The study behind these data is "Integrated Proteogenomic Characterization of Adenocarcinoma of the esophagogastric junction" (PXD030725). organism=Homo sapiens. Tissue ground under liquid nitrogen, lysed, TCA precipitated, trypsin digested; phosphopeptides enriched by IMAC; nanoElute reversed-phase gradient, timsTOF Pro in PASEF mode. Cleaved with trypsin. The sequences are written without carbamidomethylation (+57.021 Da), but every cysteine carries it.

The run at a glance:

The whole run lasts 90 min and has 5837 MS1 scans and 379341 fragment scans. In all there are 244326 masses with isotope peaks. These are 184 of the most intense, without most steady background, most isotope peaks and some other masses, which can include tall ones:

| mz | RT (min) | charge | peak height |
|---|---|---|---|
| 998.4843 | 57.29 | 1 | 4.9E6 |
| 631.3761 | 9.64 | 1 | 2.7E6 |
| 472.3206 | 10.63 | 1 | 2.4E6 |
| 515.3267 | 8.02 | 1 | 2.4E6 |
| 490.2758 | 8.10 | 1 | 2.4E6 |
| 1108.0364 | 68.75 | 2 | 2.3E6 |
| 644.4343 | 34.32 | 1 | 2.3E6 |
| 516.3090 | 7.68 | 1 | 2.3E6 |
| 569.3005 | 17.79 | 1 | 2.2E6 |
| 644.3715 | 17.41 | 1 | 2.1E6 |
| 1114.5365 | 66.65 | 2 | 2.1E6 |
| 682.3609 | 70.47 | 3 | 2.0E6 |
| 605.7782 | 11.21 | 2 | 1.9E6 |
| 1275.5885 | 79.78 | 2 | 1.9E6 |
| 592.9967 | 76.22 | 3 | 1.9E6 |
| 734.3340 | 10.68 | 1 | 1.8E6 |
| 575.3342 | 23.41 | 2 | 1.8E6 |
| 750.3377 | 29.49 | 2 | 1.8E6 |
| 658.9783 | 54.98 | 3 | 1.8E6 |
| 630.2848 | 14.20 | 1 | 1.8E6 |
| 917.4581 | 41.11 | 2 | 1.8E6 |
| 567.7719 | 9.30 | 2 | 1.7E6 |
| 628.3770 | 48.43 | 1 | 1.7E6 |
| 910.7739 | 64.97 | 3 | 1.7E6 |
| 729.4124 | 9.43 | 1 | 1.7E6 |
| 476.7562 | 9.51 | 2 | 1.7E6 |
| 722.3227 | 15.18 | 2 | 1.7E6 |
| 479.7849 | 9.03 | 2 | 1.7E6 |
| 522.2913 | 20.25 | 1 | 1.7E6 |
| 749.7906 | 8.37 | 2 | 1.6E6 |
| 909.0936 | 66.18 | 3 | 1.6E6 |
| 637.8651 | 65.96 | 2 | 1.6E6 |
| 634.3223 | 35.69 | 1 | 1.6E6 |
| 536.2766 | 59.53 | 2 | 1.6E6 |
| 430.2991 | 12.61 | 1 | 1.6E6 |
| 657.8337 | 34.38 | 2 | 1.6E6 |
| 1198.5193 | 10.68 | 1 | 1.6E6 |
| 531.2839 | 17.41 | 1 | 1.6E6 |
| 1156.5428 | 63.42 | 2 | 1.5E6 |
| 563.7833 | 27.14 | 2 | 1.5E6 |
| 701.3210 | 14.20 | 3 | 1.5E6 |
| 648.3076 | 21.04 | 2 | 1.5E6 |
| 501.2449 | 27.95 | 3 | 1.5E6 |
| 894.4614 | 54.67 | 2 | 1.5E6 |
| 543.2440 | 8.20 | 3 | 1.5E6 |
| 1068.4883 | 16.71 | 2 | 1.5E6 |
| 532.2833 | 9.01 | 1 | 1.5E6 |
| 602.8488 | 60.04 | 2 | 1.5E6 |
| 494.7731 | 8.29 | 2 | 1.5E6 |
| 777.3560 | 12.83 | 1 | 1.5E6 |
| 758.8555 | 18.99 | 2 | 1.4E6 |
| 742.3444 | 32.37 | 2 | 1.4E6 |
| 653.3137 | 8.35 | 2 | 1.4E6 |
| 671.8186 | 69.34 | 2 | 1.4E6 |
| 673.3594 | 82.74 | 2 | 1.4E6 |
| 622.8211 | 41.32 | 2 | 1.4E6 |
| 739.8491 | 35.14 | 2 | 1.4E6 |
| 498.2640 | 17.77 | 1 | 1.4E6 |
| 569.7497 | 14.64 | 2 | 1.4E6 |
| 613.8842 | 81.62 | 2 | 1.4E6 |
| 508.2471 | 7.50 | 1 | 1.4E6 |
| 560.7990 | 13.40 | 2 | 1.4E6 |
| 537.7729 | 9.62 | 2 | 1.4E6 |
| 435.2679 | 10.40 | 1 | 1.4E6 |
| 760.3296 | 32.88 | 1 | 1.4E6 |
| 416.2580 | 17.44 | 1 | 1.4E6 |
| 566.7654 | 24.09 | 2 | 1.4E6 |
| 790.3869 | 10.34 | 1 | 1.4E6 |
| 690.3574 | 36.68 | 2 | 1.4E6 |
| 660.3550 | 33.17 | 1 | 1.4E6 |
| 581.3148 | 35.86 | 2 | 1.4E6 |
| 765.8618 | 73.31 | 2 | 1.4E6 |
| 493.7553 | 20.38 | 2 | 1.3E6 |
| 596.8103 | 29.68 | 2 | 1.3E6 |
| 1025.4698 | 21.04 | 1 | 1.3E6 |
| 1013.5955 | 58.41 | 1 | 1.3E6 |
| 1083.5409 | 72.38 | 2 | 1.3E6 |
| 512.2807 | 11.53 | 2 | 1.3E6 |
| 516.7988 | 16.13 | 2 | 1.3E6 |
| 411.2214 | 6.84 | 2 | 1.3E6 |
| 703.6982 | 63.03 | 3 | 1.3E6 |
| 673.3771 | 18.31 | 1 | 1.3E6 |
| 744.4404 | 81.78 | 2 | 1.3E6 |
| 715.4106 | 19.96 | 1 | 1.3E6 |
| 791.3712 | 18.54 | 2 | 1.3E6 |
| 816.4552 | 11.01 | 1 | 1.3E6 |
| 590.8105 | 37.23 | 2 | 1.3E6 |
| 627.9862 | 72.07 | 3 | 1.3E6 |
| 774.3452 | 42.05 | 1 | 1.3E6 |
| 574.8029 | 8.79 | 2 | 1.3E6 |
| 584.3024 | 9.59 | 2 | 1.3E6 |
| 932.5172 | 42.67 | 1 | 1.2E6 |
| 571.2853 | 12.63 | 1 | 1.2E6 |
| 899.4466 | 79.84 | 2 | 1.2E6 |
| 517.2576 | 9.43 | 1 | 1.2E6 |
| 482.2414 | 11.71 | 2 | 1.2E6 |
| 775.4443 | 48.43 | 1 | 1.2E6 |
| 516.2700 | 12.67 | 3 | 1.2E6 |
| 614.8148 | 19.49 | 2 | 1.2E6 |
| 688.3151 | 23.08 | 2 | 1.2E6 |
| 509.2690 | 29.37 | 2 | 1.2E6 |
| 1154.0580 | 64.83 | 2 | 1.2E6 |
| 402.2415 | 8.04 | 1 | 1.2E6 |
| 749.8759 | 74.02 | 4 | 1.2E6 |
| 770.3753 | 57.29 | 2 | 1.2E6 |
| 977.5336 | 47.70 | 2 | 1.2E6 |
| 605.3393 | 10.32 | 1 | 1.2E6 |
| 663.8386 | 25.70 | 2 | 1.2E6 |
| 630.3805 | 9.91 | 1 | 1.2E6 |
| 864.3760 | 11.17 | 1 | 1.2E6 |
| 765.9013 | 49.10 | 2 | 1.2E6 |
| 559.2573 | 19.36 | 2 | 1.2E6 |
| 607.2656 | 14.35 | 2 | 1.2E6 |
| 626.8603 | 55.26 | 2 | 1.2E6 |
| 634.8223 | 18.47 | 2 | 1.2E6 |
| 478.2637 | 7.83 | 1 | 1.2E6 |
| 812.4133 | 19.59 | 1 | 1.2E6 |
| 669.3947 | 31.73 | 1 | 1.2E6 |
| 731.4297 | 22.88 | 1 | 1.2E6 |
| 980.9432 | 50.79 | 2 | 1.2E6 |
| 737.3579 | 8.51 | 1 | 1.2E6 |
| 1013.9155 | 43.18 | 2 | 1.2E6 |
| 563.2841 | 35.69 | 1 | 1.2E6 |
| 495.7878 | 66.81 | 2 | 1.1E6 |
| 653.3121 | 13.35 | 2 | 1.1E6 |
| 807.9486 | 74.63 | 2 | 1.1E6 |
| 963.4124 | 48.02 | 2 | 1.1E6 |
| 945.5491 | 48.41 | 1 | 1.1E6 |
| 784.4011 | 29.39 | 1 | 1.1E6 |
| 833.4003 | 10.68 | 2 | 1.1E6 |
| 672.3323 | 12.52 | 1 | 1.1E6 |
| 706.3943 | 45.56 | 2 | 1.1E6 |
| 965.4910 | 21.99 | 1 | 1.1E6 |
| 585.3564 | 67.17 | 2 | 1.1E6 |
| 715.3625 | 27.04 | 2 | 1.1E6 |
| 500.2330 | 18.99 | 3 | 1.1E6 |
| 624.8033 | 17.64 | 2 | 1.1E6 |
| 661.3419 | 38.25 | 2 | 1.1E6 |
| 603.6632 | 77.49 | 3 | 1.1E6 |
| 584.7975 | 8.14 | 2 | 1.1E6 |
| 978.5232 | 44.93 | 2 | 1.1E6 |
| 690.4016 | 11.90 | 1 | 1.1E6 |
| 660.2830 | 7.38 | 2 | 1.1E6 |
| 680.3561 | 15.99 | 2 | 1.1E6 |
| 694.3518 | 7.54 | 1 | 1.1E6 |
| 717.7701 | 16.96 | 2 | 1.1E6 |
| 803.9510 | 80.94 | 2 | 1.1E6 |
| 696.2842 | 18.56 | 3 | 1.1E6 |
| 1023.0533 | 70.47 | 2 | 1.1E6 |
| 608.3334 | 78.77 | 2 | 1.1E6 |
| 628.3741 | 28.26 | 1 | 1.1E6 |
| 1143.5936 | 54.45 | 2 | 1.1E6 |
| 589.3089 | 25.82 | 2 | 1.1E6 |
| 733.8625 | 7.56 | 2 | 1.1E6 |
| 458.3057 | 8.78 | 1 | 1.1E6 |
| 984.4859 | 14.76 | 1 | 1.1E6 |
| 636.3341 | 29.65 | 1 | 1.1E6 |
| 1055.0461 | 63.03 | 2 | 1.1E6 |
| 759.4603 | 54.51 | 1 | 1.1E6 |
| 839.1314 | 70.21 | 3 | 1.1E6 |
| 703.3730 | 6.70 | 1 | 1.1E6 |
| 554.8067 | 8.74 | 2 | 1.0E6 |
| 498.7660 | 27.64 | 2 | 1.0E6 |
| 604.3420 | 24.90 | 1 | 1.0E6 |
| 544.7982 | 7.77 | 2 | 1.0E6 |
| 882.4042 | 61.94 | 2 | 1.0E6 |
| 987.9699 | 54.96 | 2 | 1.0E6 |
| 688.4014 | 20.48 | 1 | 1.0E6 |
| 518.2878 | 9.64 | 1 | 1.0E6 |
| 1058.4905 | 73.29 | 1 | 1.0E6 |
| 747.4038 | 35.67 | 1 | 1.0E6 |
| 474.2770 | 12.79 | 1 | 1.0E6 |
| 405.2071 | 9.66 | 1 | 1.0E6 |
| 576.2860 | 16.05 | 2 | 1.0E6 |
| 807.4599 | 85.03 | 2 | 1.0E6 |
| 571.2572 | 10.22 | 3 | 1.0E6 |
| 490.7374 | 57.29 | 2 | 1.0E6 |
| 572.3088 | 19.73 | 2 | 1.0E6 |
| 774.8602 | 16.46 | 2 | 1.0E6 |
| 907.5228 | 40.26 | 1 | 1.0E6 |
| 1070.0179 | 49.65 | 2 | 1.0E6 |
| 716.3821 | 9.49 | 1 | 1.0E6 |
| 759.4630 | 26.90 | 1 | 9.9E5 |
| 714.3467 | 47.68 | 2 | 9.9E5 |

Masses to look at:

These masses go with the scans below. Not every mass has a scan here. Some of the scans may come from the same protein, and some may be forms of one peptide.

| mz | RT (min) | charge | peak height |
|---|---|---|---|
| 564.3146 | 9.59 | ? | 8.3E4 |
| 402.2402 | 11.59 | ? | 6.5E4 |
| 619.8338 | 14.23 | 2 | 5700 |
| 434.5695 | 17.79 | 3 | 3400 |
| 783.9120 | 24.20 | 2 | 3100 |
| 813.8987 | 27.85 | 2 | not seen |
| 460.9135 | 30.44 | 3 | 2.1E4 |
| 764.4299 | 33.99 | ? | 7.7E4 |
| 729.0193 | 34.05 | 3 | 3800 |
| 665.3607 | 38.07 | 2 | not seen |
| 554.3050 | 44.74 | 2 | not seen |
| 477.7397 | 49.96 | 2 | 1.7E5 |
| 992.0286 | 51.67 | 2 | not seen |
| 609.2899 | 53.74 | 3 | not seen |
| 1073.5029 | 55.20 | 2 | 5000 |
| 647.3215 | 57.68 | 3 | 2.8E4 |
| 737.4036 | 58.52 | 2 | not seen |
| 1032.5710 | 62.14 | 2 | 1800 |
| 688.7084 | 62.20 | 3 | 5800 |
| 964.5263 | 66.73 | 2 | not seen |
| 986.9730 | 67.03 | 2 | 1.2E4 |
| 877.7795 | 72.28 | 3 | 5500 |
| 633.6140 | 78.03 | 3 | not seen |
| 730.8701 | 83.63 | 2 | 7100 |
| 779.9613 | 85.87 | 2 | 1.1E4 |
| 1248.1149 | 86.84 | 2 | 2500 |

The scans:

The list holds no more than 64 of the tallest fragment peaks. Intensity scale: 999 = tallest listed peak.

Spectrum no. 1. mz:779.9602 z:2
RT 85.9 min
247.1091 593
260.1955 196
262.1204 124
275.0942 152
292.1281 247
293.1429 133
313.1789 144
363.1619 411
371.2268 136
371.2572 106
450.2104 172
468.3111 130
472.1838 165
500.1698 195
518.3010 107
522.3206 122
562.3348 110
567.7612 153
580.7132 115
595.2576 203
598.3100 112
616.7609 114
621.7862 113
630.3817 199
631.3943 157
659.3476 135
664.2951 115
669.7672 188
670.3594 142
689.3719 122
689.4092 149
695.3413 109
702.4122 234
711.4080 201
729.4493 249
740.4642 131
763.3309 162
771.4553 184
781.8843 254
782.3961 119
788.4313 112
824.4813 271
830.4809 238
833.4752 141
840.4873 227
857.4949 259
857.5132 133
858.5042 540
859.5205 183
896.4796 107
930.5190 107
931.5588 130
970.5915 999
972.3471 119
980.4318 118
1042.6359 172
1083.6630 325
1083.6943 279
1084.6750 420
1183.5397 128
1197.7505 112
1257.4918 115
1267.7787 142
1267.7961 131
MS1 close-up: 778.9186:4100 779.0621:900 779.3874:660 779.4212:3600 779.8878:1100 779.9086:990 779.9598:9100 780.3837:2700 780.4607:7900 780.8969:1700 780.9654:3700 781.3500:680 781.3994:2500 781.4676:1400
Assignment: YQALLLQVLEQIK
Confidence: firm
Protein: Nesprin-1 (SYNE1, Q8NF91)
Fragment annotation: 260.1955 [y2] | 630.3817 [y5] | 729.4493 [y6] | 857.5132 [y7] | 970.5915 [y8] | 1083.6630 [y9] | 1267.7961 [y11] | 292.1281 [b2] | 363.1619 [b3] | 702.4122 [b6] | 830.4809 [b7] | 1042.6359 [b9] | 371.2268 [y3-NH3] | 840.4873 [y7-NH3] | 771.4553 [prec-NH3^2] | 1084.6750 [y9+i]

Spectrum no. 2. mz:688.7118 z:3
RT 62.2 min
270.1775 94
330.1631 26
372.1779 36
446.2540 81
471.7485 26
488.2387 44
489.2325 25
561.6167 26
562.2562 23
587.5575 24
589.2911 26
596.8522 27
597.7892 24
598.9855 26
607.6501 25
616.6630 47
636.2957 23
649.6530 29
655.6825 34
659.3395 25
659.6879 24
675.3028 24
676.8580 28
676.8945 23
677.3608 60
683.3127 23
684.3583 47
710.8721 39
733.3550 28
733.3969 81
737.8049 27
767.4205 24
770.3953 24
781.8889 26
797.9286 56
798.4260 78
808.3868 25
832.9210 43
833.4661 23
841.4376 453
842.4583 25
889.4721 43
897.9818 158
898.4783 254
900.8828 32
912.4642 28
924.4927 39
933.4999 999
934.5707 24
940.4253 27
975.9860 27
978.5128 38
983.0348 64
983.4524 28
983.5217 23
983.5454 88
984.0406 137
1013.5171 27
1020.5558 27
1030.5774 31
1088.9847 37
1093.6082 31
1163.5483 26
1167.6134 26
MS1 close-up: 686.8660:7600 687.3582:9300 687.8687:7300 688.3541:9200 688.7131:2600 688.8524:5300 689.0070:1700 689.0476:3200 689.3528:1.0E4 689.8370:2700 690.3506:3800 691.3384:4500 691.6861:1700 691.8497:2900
Assignment: VVALSELSVHNENLLLEGK
Confidence: good
Protein: Nesprin-1 (SYNE1, Q8NF91)
Fragment annotation: 446.2540 [y4] | 676.8580 [y12^2] | 733.3969 [y13^2] | 797.9286 [y14^2] | 841.4376 [y15^2] | 897.9818 [y16^2] | 598.9855 [y16^3] | 933.4999 [y17^2] | 983.0348 [y18^2] | 270.1775 [b3] | 898.4783 [y8-NH3] | 832.9210 [y15-NH3^2] | 889.4721 [y16-NH3^2] | 924.4927 [y17-H2O^2] | 330.1631 [LSE internal] | 798.4260 [y14^2+i]

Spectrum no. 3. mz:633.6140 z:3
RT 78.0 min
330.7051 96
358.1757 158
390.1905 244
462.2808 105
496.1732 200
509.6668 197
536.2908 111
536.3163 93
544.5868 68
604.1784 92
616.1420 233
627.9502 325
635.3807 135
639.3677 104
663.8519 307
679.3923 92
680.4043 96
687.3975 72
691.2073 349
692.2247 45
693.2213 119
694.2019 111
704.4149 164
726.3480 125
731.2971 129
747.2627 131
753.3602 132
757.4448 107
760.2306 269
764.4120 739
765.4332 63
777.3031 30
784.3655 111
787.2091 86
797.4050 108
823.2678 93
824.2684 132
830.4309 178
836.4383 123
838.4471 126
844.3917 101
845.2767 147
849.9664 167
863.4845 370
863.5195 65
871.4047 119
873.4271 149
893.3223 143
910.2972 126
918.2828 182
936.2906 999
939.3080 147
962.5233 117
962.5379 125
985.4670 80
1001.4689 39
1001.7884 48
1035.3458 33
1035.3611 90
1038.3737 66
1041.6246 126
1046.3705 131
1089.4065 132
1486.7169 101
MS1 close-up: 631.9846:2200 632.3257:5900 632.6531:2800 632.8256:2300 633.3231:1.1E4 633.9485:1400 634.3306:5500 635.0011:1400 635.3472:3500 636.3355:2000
Assignment: DYHDCMNVVEVFLEK with an M+1 precursor
Confidence: good
Protein: Nesprin-1 (SYNE1, Q8NF91)
Fragment annotation: 536.3163 [y4] | 635.3807 [y5] | 764.4120 [y6] | 863.4845 [y7] | 962.5379 [y8] | 691.2073 [b5] | 936.2906 [b7] | 1035.3611 [b8] | 918.2828 [b7-H2O] | 509.6668 [b8-NH3^2]

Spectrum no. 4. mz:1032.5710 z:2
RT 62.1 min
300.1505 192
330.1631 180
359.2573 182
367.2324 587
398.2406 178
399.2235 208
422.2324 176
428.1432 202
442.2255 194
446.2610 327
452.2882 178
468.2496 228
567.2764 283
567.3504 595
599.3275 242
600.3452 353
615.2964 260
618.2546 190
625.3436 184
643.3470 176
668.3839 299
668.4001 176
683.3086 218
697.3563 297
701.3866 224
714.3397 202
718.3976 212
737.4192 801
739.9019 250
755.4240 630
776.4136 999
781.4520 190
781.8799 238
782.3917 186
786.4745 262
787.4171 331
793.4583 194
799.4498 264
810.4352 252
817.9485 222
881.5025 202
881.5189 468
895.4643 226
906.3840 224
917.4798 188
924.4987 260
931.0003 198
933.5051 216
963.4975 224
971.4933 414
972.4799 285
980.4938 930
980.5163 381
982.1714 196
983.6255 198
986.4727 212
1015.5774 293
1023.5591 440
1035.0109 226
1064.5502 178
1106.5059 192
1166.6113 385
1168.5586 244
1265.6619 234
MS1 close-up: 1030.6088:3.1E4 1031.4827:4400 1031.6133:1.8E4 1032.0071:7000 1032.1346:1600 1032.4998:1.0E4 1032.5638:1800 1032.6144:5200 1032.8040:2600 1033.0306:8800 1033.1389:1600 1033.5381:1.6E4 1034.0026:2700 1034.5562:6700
Assignment: VVALSELSVHNENLLLEGK
Confidence: good
Protein: Nesprin-1 (SYNE1, Q8NF91)
Fragment annotation: 446.2610 [y4] | 786.4745 [y7] | 1166.6113 [y10] | 1265.6619 [y11] | 933.5051 [y17^2] | 799.4498 [b8] | 931.0003 [b17^2] | 924.4987 [y17-H2O^2] | 452.2882 [b5-H2O] | 781.4520 [b8-H2O] | 1023.5591 [prec-H2O^2]

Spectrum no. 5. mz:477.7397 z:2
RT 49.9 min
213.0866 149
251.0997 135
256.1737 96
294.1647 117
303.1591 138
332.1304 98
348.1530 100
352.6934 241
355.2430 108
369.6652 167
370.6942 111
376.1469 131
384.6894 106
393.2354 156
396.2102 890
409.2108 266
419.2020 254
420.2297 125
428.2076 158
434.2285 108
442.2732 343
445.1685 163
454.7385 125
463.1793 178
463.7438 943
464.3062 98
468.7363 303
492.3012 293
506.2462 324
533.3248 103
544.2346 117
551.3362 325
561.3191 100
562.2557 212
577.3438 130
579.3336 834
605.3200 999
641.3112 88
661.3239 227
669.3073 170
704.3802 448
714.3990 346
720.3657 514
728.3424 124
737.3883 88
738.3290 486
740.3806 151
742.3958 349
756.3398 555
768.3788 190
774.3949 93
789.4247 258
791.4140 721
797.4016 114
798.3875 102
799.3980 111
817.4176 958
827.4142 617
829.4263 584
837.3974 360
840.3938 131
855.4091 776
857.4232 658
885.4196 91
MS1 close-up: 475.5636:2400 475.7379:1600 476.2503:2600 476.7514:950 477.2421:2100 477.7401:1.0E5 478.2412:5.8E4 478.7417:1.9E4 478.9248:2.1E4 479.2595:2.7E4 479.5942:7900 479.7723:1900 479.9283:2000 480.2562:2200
Assignment: unidentified

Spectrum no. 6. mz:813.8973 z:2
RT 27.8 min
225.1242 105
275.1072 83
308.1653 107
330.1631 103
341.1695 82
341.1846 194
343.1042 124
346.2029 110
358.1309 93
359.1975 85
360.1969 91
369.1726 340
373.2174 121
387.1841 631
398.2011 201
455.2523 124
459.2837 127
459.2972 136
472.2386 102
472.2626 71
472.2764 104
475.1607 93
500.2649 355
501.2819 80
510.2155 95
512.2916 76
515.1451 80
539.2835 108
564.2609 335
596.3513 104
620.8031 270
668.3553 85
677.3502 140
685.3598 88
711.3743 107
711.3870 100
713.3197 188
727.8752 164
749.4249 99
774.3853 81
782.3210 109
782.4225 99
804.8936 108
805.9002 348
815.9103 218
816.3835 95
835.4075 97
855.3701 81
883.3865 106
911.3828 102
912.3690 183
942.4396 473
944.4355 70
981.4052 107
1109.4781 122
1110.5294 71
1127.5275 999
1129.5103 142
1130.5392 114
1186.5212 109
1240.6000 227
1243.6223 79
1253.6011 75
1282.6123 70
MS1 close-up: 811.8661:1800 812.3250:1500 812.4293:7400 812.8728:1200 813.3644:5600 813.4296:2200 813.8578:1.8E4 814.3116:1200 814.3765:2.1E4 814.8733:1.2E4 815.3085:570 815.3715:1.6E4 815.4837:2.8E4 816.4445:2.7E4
Assignment: GDTLIGQCADHLQAK
Confidence: firm
Protein: Nesprin-1 (SYNE1, Q8NF91)
Fragment annotation: 346.2029 [y3] | 459.2972 [y4] | 596.3513 [y5] | 711.3743 [y6] | 782.4225 [y7] | 942.4396 [y8] | 1127.5275 [y10] | 564.2609 [y10^2] | 1240.6000 [y11] | 620.8031 [y11^2] | 677.3502 [y12^2] | 727.8752 [y13^2] | 387.1841 [b4] | 500.2649 [b5] | 685.3598 [b7] | 668.3553 [y12-H2O^2] | 369.1726 [b4-H2O] | 539.2835 [b6-H2O] | 472.2764 [a5] | 804.8936 [prec-H2O^2] | 330.1631 [DTL internal] | 475.1607 [QCAD internal]

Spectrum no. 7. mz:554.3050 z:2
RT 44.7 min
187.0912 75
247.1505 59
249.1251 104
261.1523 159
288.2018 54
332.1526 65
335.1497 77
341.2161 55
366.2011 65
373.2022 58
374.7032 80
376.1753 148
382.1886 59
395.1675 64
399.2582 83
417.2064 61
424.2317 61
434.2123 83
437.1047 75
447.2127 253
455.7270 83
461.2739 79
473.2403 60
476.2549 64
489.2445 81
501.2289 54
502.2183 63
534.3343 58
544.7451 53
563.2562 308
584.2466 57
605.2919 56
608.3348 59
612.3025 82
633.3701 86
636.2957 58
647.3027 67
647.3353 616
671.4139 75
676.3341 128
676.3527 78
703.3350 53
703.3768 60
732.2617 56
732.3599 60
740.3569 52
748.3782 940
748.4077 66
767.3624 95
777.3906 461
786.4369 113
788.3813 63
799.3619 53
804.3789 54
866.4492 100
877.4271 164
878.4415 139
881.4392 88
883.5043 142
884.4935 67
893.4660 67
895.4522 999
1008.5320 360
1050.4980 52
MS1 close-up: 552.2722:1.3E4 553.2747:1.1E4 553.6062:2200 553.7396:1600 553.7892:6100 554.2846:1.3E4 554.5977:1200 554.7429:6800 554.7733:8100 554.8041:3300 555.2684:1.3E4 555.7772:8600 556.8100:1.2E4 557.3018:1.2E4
Assignment: VLFTSLADNK
Confidence: firm
Protein: Nesprin-1 (SYNE1, Q8NF91)
Fragment annotation: 261.1523 [y2] | 376.1753 [y3] | 447.2127 [y4] | 647.3353 [y6] | 748.3782 [y7] | 895.4522 [y8] | 1008.5320 [y9] | 461.2739 [b4] | 877.4271 [y8-H2O] | 878.4415 [y8-NH3]

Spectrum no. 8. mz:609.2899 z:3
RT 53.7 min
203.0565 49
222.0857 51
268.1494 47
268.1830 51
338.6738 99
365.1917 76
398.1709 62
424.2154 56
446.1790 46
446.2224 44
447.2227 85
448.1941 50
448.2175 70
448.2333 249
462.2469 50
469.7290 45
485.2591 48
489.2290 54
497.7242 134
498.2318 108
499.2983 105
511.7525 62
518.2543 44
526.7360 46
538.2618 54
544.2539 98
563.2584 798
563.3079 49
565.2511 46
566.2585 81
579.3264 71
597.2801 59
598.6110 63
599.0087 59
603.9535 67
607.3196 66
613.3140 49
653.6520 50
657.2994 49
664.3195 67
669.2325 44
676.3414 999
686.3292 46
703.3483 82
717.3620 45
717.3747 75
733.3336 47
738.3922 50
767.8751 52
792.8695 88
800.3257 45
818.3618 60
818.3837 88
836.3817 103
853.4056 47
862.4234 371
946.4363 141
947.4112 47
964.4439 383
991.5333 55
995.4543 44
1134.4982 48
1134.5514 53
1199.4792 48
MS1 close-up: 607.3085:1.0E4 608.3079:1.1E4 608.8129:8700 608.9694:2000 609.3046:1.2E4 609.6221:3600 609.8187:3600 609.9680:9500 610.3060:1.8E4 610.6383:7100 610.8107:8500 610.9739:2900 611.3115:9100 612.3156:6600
Assignment: EINHLNDQWLDLCR
Confidence: good
Protein: Nesprin-1 (SYNE1, Q8NF91)
Fragment annotation: 448.2333 [y3] | 563.2584 [y4] | 676.3414 [y5] | 338.6738 [y5^2] | 862.4234 [y6] | 607.3196 [b5] | 836.3817 [b7] | 964.4439 [b8] | 544.2539 [y8-H2O^2] | 703.3483 [b6-H2O] | 818.3837 [b7-H2O] | 946.4363 [b8-H2O] | 947.4112 [b8-NH3] | 579.3264 [a5] | 365.1917 [INH internal]

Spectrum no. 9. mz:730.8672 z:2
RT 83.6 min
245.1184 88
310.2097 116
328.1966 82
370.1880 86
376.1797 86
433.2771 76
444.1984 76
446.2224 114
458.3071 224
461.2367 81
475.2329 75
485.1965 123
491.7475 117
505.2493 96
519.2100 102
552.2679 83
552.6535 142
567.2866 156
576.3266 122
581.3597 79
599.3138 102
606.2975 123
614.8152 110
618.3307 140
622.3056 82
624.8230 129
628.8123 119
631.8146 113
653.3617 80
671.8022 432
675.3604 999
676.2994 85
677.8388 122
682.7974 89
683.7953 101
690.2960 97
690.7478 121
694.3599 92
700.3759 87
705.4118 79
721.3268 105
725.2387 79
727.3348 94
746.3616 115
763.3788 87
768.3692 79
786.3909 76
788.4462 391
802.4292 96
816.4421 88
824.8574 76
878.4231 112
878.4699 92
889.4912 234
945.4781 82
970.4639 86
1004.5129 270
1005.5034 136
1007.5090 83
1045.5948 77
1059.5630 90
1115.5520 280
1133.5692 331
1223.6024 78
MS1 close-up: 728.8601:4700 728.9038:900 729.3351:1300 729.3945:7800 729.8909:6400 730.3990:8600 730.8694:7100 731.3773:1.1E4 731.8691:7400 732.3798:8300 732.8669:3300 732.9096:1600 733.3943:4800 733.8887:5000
Assignment: DVIEDTLGCLLGR
Confidence: firm
Protein: Nesprin-1 (SYNE1, Q8NF91)
Fragment annotation: 458.3071 [y4] | 618.3307 [y5] | 675.3604 [y6] | 788.4462 [y7] | 889.4912 [y8] | 1004.5129 [y9] | 1133.5692 [y10] | 567.2866 [y10^2] | 786.3909 [b7] | 328.1966 [y3-NH3] | 1115.5520 [y10-H2O] | 614.8152 [y11-H2O^2] | 768.3692 [b7-H2O]

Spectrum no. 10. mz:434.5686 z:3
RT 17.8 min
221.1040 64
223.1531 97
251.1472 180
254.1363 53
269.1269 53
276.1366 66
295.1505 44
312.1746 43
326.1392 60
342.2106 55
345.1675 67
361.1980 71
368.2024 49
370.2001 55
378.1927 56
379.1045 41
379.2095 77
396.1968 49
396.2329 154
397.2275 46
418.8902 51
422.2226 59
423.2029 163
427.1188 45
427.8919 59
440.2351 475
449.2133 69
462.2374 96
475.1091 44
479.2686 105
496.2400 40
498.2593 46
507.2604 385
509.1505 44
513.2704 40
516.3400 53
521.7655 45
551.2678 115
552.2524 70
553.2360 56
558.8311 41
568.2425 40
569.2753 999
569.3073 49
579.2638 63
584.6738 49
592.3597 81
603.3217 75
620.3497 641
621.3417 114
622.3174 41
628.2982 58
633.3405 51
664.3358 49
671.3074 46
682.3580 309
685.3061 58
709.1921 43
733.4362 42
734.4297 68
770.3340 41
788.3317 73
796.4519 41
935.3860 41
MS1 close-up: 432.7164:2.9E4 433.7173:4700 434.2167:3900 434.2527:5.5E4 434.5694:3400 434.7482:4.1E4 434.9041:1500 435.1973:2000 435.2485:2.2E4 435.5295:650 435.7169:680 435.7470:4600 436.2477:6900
Assignment: HLQQLIEGAHR
Confidence: firm
Protein: Nesprin-1 (SYNE1, Q8NF91)
Fragment annotation: 312.1746 [y2] | 440.2351 [y4] | 569.2753 [y5] | 682.3580 [y6] | 251.1472 [b2] | 379.2095 [b3] | 507.2604 [b4] | 254.1363 [b4^2] | 620.3497 [b5] | 733.4362 [b6] | 295.1505 [y2-NH3] | 422.2226 [y4-H2O] | 423.2029 [y4-NH3] | 551.2678 [y5-H2O] | 552.2524 [y5-NH3] | 276.1366 [y5-H2O^2] | 664.3358 [y6-H2O] | 361.1980 [b3-H2O] | 603.3217 [b5-NH3] | 223.1531 [a2] | 479.2686 [a4]

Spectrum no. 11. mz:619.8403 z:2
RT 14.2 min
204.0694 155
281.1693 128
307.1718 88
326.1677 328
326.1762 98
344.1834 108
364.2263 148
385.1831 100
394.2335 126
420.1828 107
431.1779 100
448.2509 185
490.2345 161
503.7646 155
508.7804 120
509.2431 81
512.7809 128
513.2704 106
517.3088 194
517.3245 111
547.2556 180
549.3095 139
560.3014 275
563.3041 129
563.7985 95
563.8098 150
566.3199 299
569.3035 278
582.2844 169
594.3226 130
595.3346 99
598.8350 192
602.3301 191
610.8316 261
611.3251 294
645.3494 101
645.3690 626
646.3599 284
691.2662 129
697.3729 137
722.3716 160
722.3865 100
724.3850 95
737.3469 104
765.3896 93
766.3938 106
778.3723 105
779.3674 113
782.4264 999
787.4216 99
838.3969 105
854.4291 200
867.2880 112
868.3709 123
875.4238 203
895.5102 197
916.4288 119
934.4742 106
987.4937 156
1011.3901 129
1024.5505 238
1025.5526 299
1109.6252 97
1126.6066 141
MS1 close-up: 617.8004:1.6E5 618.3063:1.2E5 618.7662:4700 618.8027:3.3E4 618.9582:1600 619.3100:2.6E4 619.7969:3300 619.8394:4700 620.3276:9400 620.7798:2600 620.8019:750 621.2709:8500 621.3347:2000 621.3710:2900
Assignment: LTELHQQTIR
Confidence: firm
Protein: Nesprin-1 (SYNE1, Q8NF91)
Fragment annotation: 517.3088 [y4] | 645.3690 [y5] | 782.4264 [y6] | 895.5102 [y7] | 1024.5505 [y8] | 512.7809 [y8^2] | 563.3041 [y9^2] | 344.1834 [b3] | 594.3226 [b5] | 722.3865 [b6] | 765.3896 [y6-NH3] | 326.1677 [b3-H2O] | 934.4742 [b8-NH3] | 610.8316 [prec-H2O^2] | 611.3251 [prec-NH3^2] | 563.8098 [y9^2+i] | 1025.5526 [y8+i]

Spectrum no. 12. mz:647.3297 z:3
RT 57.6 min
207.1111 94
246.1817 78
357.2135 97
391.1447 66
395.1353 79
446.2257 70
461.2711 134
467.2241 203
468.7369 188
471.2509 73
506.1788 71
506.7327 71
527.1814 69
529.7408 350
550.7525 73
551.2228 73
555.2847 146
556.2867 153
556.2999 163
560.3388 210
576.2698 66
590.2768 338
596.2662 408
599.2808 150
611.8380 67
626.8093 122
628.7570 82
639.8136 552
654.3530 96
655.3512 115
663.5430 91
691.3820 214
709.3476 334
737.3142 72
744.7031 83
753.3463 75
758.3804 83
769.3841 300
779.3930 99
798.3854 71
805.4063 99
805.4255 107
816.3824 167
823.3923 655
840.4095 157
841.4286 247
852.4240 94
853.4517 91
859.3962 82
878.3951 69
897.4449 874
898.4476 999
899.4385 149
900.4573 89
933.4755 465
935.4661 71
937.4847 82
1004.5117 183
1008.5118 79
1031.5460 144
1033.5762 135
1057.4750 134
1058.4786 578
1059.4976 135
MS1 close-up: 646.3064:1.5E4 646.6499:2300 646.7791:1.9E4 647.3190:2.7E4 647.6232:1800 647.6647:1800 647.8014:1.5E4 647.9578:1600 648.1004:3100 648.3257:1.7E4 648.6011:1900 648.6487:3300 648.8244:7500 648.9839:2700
Assignment: HSELELNIAQNMVSQVK
Confidence: firm
Protein: Nesprin-1 (SYNE1, Q8NF91)
Fragment annotation: 246.1817 [y2] | 461.2711 [y4] | 560.3388 [y5] | 691.3820 [y6] | 805.4255 [y7] | 933.4755 [y8] | 1004.5117 [y9] | 467.2241 [b4] | 596.2662 [b5] | 709.3476 [b6] | 823.3923 [b7] | 468.7369 [b8^2] | 897.4449 [b16^2] | 357.2135 [y3-NH3]

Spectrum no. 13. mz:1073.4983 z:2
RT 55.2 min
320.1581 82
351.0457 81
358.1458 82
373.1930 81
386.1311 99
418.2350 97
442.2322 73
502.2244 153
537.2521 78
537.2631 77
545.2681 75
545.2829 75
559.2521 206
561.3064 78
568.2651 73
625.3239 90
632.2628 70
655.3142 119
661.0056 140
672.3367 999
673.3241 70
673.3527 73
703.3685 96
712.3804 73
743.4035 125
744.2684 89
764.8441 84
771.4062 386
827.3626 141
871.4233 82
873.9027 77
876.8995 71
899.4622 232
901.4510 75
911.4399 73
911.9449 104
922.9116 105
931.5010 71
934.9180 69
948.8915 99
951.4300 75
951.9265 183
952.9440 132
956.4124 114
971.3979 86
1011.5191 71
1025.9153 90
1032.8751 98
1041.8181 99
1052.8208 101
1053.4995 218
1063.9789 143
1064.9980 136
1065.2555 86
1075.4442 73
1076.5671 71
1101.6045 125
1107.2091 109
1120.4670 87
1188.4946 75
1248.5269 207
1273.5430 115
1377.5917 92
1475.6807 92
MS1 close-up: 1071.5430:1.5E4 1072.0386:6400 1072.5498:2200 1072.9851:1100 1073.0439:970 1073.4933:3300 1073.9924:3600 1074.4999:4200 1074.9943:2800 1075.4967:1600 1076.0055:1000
Assignment: IMQEAVVQYEQYEQEMK
Confidence: fair
Protein: Nesprin-1 (SYNE1, Q8NF91), if the peptide is right
Fragment annotation: 827.3626 [y6] | 951.4300 [y15^2] | 373.1930 [b3] | 672.3367 [b6] | 771.4062 [b7] | 899.4622 [b8] | 655.3142 [b6-NH3]

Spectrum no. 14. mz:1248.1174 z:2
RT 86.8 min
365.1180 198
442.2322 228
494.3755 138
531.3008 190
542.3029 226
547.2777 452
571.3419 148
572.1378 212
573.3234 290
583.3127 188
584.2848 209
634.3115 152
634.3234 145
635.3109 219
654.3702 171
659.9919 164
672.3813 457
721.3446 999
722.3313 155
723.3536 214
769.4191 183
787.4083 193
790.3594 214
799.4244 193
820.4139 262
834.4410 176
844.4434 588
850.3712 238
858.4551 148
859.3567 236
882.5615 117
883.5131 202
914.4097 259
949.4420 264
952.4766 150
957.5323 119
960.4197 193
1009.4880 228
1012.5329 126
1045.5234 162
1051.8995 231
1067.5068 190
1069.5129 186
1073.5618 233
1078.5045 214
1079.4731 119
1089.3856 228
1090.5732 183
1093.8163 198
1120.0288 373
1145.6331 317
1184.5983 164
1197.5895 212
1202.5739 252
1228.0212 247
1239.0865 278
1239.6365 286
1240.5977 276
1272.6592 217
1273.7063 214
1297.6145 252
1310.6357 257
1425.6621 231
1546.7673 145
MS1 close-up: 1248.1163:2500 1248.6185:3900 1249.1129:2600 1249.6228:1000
Assignment: SAVTSLLDGLNQAFEEVSSQSGGAK
Confidence: good
Protein: Nesprin-1 (SYNE1, Q8NF91)
Fragment annotation: 547.2777 [y6] | 634.3115 [y7] | 721.3446 [y8] | 820.4139 [y9] | 949.4420 [y10] | 1078.5045 [y11] | 672.3813 [b7] | 787.4083 [b8] | 844.4434 [b9] | 957.5323 [b10] | 1546.7673 [b15] | 654.3702 [b7-H2O] | 769.4191 [b8-H2O]

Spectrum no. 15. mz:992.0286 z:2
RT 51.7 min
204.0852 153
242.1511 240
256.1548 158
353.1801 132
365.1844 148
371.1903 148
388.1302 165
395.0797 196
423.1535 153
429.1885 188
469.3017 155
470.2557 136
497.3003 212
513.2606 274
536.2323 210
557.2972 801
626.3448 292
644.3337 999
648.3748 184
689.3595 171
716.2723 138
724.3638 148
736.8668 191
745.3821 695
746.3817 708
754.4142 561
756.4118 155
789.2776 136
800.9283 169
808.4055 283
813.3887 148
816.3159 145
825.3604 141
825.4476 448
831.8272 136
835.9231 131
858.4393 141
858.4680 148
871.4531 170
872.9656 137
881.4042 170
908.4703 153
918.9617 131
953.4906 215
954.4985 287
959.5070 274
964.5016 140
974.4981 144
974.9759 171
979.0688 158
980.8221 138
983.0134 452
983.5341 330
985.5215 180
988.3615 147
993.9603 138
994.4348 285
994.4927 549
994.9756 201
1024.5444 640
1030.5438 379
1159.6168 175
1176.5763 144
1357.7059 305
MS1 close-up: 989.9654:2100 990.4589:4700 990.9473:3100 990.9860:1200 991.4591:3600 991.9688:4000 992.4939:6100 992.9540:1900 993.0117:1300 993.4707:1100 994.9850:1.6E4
Assignment: LQAALEQAQATLTSPEVGR
Confidence: firm
Protein: Nesprin-1 (SYNE1, Q8NF91)
Fragment annotation: 557.2972 [y5] | 644.3337 [y6] | 745.3821 [y7] | 858.4680 [y8] | 959.5070 [y9] | 1030.5438 [y10] | 1357.7059 [y13] | 835.9231 [y16^2] | 871.4531 [y17^2] | 242.1511 [b2] | 497.3003 [b5] | 626.3448 [b6] | 754.4142 [b7] | 825.4476 [b8] | 953.4906 [b9] | 1024.5444 [b10] | 808.4055 [b8-NH3] | 983.0134 [prec-H2O^2] | 983.5341 [prec-NH3^2] | 353.1801 [LEQ-H2O internal] | 371.1903 [LEQ internal]

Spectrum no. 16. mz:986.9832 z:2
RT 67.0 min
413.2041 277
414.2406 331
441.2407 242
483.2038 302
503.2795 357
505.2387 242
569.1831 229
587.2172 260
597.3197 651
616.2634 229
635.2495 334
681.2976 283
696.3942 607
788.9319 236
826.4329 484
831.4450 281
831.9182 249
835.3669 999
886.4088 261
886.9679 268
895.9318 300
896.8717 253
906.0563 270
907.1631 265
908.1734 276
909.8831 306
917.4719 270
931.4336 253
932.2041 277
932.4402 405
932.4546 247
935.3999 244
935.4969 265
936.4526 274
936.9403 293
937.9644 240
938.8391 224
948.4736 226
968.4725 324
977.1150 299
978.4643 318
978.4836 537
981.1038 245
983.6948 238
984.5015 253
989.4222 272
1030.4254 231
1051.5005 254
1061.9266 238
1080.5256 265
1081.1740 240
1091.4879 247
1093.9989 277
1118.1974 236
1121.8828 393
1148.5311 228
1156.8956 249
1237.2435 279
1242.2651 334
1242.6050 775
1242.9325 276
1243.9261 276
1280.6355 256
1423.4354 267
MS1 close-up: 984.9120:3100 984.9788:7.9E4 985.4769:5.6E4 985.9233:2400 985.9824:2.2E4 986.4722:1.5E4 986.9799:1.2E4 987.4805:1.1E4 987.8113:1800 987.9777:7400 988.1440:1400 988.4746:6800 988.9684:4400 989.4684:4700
Assignment: VPTDLAVEEALSLQDGCR
Confidence: good
Protein: Nesprin-1 (SYNE1, Q8NF91)
Fragment annotation: 635.2495 [y5] | 835.3669 [y7] | 948.4736 [y8] | 1148.5311 [y10] | 413.2041 [b4] | 597.3197 [b6] | 696.3942 [b7] | 931.4336 [y8-NH3] | 936.4526 [b9-H2O] | 978.4643 [prec-NH3^2]

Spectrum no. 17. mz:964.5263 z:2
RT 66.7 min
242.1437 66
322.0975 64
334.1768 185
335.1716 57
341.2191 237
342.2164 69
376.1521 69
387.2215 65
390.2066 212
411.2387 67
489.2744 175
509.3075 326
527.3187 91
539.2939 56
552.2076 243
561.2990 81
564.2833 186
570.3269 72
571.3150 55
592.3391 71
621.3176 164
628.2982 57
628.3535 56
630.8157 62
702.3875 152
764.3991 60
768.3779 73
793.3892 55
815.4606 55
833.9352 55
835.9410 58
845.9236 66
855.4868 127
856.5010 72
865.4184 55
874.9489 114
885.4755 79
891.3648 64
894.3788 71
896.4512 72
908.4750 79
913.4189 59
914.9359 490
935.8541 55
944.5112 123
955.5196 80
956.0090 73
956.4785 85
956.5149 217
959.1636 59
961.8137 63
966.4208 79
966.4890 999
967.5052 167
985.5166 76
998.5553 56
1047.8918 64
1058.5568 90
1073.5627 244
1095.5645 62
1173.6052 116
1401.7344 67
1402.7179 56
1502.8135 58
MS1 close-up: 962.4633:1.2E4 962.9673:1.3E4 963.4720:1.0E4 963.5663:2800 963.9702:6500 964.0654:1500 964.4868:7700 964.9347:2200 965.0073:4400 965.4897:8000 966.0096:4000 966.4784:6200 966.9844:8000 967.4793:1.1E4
Assignment: IQVSVTNLEELNVVQSR
Confidence: firm
Protein: Nesprin-1 (SYNE1, Q8NF91)
Fragment annotation: 390.2066 [y3] | 489.2744 [y4] | 702.3875 [y6] | 815.4606 [y7] | 944.5112 [y8] | 1073.5627 [y9] | 1401.7344 [y12] | 341.2191 [b3] | 527.3187 [b5] | 855.4868 [b8] | 570.3269 [y5-H2O] | 571.3150 [y5-NH3] | 509.3075 [b5-H2O] | 967.5052 [b9-NH3] | 1095.5645 [b10-H2O] | 955.5196 [prec-H2O^2] | 956.0090 [prec-NH3^2] | 387.2215 [VSVT internal]

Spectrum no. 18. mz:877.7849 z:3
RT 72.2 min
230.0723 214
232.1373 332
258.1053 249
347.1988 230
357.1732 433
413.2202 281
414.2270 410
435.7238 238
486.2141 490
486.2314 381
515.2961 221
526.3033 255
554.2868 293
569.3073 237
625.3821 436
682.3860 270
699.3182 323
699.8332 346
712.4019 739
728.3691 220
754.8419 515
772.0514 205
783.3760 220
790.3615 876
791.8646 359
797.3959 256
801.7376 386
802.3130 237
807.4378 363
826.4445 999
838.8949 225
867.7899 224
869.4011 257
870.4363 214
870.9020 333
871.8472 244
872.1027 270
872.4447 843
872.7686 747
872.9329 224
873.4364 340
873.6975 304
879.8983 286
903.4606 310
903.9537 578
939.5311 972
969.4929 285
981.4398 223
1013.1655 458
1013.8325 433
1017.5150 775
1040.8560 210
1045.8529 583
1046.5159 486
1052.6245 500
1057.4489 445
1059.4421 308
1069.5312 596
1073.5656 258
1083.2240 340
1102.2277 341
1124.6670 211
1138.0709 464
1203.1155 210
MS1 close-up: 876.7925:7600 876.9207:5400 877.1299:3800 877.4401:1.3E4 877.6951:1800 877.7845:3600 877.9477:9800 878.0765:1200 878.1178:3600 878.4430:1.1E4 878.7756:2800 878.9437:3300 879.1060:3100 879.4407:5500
Assignment: DLQELQVHCAEGQALLNSVLHTR
Confidence: firm
Protein: Nesprin-1 (SYNE1, Q8NF91)
Fragment annotation: 413.2202 [y3] | 526.3033 [y4] | 625.3821 [y5] | 712.4019 [y6] | 939.5311 [y8] | 1052.6245 [y9] | 1073.5656 [y19^2] | 1138.0709 [y20^2] | 801.7376 [y21^3] | 357.1732 [b3] | 486.2141 [b4] | 826.4445 [b7] | 754.8419 [b13^2] | 790.3615 [b14^2] | 903.4606 [b16^2] | 872.1027 [prec-NH3^3] | 258.1053 [AEG internal]

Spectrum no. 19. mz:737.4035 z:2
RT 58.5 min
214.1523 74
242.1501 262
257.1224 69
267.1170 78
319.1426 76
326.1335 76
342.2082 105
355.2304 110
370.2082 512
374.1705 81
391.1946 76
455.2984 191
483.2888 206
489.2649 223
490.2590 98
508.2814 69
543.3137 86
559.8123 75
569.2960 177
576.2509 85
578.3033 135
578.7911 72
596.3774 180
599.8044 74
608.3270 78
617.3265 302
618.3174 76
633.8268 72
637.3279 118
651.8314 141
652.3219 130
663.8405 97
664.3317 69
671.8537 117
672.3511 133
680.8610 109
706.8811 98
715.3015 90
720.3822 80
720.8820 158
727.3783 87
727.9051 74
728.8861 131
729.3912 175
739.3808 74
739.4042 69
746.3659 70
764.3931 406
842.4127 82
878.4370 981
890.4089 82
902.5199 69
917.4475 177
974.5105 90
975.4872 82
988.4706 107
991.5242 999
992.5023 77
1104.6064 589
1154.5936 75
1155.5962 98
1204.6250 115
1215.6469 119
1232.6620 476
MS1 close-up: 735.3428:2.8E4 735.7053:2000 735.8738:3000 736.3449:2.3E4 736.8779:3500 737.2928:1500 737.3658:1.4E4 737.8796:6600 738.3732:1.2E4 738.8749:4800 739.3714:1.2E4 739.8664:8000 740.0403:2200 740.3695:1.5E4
Assignment: LQQILNFQNDLK
Confidence: firm
Protein: Nesprin-1 (SYNE1, Q8NF91)
Fragment annotation: 489.2649 [y4] | 617.3265 [y5] | 764.3931 [y6] | 878.4370 [y7] | 991.5242 [y8] | 1104.6064 [y9] | 1232.6620 [y10] | 680.8610 [y11^2] | 242.1501 [b2] | 370.2082 [b3] | 483.2888 [b4] | 596.3774 [b5] | 1215.6469 [y10-NH3] | 608.3270 [y10-NH3^2] | 671.8537 [y11-H2O^2] | 672.3511 [y11-NH3^2] | 214.1523 [a2] | 455.2984 [a4] | 728.8861 [prec-NH3^2] | 257.1224 [QQ internal] | 729.3912 [prec-NH3^2+i]

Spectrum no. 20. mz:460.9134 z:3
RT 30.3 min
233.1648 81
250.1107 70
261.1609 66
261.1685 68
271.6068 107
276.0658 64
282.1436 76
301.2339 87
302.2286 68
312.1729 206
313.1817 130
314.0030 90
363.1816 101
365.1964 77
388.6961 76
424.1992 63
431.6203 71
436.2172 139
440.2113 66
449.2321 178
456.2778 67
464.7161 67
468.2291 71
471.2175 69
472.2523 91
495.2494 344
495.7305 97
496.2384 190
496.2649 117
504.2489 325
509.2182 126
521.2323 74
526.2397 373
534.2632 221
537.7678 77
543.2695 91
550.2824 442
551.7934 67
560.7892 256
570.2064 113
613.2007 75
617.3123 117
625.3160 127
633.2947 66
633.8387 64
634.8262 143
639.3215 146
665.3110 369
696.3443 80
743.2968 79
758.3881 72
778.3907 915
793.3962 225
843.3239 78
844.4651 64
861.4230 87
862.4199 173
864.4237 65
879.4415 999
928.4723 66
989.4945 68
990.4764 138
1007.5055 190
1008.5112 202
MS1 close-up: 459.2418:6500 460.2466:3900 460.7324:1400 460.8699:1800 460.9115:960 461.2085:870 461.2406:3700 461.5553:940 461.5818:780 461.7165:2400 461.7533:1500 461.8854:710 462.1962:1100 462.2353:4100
Assignment: LFLSELQTTSEI
Confidence: tentative
Protein: Nesprin-1 (SYNE1, Q8NF91), if the peptide is right
Fragment annotation: 449.2321 [y4] | 550.2824 [y5] | 1007.5055 [y9] | 261.1609 [b2] | 989.4945 [y9-H2O] | 990.4764 [y9-NH3] | 233.1648 [a2] | 1008.5112 [y9+i]

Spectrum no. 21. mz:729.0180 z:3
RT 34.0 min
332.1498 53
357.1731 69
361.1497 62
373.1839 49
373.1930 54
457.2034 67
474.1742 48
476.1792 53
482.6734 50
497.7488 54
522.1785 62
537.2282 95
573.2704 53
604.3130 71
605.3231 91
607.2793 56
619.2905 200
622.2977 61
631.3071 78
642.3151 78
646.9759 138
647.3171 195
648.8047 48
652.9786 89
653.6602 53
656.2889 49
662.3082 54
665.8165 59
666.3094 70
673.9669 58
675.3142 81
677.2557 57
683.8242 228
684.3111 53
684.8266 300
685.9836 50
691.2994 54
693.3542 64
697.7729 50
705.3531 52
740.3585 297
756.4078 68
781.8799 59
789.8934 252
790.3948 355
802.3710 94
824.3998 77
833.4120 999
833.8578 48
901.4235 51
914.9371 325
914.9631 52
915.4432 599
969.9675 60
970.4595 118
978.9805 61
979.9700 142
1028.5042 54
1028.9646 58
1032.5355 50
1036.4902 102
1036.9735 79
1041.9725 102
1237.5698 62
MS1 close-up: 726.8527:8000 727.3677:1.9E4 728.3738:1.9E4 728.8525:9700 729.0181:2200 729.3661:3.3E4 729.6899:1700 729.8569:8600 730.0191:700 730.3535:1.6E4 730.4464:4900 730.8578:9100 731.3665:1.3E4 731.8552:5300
Assignment: LDQYSVLEGDAHTHETTLR
Confidence: firm
Protein: Nesprin-1 (SYNE1, Q8NF91)
Fragment annotation: 756.4078 [y6] | 497.7488 [y8^2] | 1237.5698 [y11] | 619.2905 [y11^2] | 683.8242 [y12^2] | 740.3585 [y13^2] | 789.8934 [y14^2] | 833.4120 [y15^2] | 914.9371 [y16^2] | 978.9805 [y17^2] | 652.9786 [y17^3] | 1036.4902 [y18^2] | 357.1731 [b3] | 607.2793 [b5] | 675.3142 [y12-NH3^2] | 824.3998 [y15-H2O^2] | 969.9675 [y17-H2O^2] | 970.4595 [y17-NH3^2] | 656.2889 [b12-NH3^2] | 790.3948 [y14^2+i] | 915.4432 [y16^2+i]

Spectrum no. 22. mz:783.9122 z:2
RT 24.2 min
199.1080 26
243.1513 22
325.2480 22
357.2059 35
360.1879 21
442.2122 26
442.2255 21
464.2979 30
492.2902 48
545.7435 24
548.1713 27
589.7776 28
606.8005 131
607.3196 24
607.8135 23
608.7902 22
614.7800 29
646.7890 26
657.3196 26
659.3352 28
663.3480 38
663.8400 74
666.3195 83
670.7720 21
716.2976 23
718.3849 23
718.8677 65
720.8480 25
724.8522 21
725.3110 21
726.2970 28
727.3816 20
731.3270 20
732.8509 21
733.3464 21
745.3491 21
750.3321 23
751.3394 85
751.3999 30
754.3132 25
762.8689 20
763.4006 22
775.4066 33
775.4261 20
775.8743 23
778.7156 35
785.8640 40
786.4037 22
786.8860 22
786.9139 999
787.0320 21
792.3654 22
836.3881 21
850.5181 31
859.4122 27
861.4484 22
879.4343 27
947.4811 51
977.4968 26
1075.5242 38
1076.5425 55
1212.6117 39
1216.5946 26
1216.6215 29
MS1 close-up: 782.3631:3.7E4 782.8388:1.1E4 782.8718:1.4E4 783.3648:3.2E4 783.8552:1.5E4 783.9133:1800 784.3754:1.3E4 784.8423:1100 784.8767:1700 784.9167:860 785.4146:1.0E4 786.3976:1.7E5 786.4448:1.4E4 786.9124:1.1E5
Assignment: IQIHQEEVQSSLR
Confidence: firm
Protein: Nesprin-1 (SYNE1, Q8NF91)
Fragment annotation: 947.4811 [y8] | 1075.5242 [y9] | 1212.6117 [y10] | 606.8005 [y10^2] | 663.3480 [y11^2] | 727.3816 [y12^2] | 492.2902 [b4] | 977.4968 [b8] | 718.8677 [y12-NH3^2] | 464.2979 [a4] | 775.4066 [prec-NH3^2]

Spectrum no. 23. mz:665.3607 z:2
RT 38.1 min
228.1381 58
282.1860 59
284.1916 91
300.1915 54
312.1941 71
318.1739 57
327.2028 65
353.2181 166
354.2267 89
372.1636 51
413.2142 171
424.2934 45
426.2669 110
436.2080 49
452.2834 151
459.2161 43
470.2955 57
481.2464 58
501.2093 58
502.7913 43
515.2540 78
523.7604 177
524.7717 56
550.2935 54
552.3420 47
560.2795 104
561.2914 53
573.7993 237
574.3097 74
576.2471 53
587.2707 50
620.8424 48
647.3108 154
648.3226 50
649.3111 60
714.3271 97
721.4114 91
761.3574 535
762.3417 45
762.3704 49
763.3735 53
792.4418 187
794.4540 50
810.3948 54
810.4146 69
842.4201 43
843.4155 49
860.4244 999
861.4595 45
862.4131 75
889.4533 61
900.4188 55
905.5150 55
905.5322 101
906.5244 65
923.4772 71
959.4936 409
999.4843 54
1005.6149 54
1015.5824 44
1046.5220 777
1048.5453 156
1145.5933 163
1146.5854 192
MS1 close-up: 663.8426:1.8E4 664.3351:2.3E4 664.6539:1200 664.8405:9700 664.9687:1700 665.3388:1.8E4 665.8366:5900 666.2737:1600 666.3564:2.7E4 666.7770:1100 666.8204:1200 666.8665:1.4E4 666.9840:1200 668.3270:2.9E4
Assignment: ALVSVVNSFHEK
Confidence: firm
Protein: Nesprin-1 (SYNE1, Q8NF91)
Fragment annotation: 413.2142 [y3] | 560.2795 [y4] | 647.3108 [y5] | 761.3574 [y6] | 860.4244 [y7] | 959.4936 [y8] | 1046.5220 [y9] | 523.7604 [y9^2] | 1145.5933 [y10] | 284.1916 [b3] | 470.2955 [b5] | 842.4201 [y7-H2O] | 515.2540 [y9-NH3^2] | 620.8424 [y11-H2O^2] | 353.2181 [b4-H2O] | 452.2834 [b5-H2O] | 300.1915 [LVS internal] | 372.1636 [SFH internal] | 501.2093 [SFHE internal]

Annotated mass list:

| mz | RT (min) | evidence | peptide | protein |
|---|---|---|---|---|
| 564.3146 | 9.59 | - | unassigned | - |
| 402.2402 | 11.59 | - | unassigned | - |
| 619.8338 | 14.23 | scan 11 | LTELHQQTIR | SYNE1 |
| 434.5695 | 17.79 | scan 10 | HLQQLIEGAHR | SYNE1 |
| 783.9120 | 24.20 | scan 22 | IQIHQEEVQSSLR | SYNE1 |
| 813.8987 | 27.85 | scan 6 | GDTLIGQCADHLQAK | SYNE1 |
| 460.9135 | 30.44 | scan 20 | LFLSELQTTSEI (only a guess) | SYNE1, if the peptide is right |
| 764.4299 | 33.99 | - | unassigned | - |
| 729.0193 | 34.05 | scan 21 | LDQYSVLEGDAHTHETTLR | SYNE1 |
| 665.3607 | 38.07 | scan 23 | ALVSVVNSFHEK | SYNE1 |
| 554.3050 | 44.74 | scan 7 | VLFTSLADNK | SYNE1 |
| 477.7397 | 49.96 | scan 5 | unassigned | - |
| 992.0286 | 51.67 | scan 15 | LQAALEQAQATLTSPEVGR | SYNE1 |
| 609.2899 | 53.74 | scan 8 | EINHLNDQWLDLCR | SYNE1 |
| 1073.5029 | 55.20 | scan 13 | IMQEAVVQYEQYEQEMK (uncertain) | SYNE1, if the peptide is right |
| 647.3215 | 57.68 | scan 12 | HSELELNIAQNMVSQVK | SYNE1 |
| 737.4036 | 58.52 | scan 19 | LQQILNFQNDLK | SYNE1 |
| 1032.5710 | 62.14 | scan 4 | VVALSELSVHNENLLLEGK | SYNE1 |
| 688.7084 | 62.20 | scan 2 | VVALSELSVHNENLLLEGK | SYNE1 |
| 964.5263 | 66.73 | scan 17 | IQVSVTNLEELNVVQSR | SYNE1 |
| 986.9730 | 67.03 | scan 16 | VPTDLAVEEALSLQDGCR | SYNE1 |
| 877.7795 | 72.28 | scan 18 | DLQELQVHCAEGQALLNSVLHTR | SYNE1 |
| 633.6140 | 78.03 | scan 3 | DYHDCMNVVEVFLEK with an M+1 precursor | SYNE1 |
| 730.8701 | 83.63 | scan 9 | DVIEDTLGCLLGR | SYNE1 |
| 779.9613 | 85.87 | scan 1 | YQALLLQVLEQIK | SYNE1 |
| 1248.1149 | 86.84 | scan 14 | SAVTSLLDGLNQAFEEVSSQSGGAK | SYNE1 |

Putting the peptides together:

- Scans 1, 2, 3, 4, 6, 7, 8, 9, 10, 11, 12, 14, 15, 16, 17, 18, 19, 21, 22 and 23: 19 peptides of Nesprin-1 (SYNE1, Q8NF91). These scans cover residues 3515-3556, 3686-3698, 3987-4001, 4160-4176, 4210-4223, 4241-4255, 4336-4352, 4700-4717, 4927-4939, 5147-5158, 5504-5513, 5644-5662, 5749-5759, 6137-6155, 6349-6373, 6452-6464 and 6483-6504 of its 8797 residues. Scans 13 and 20 may belong here too.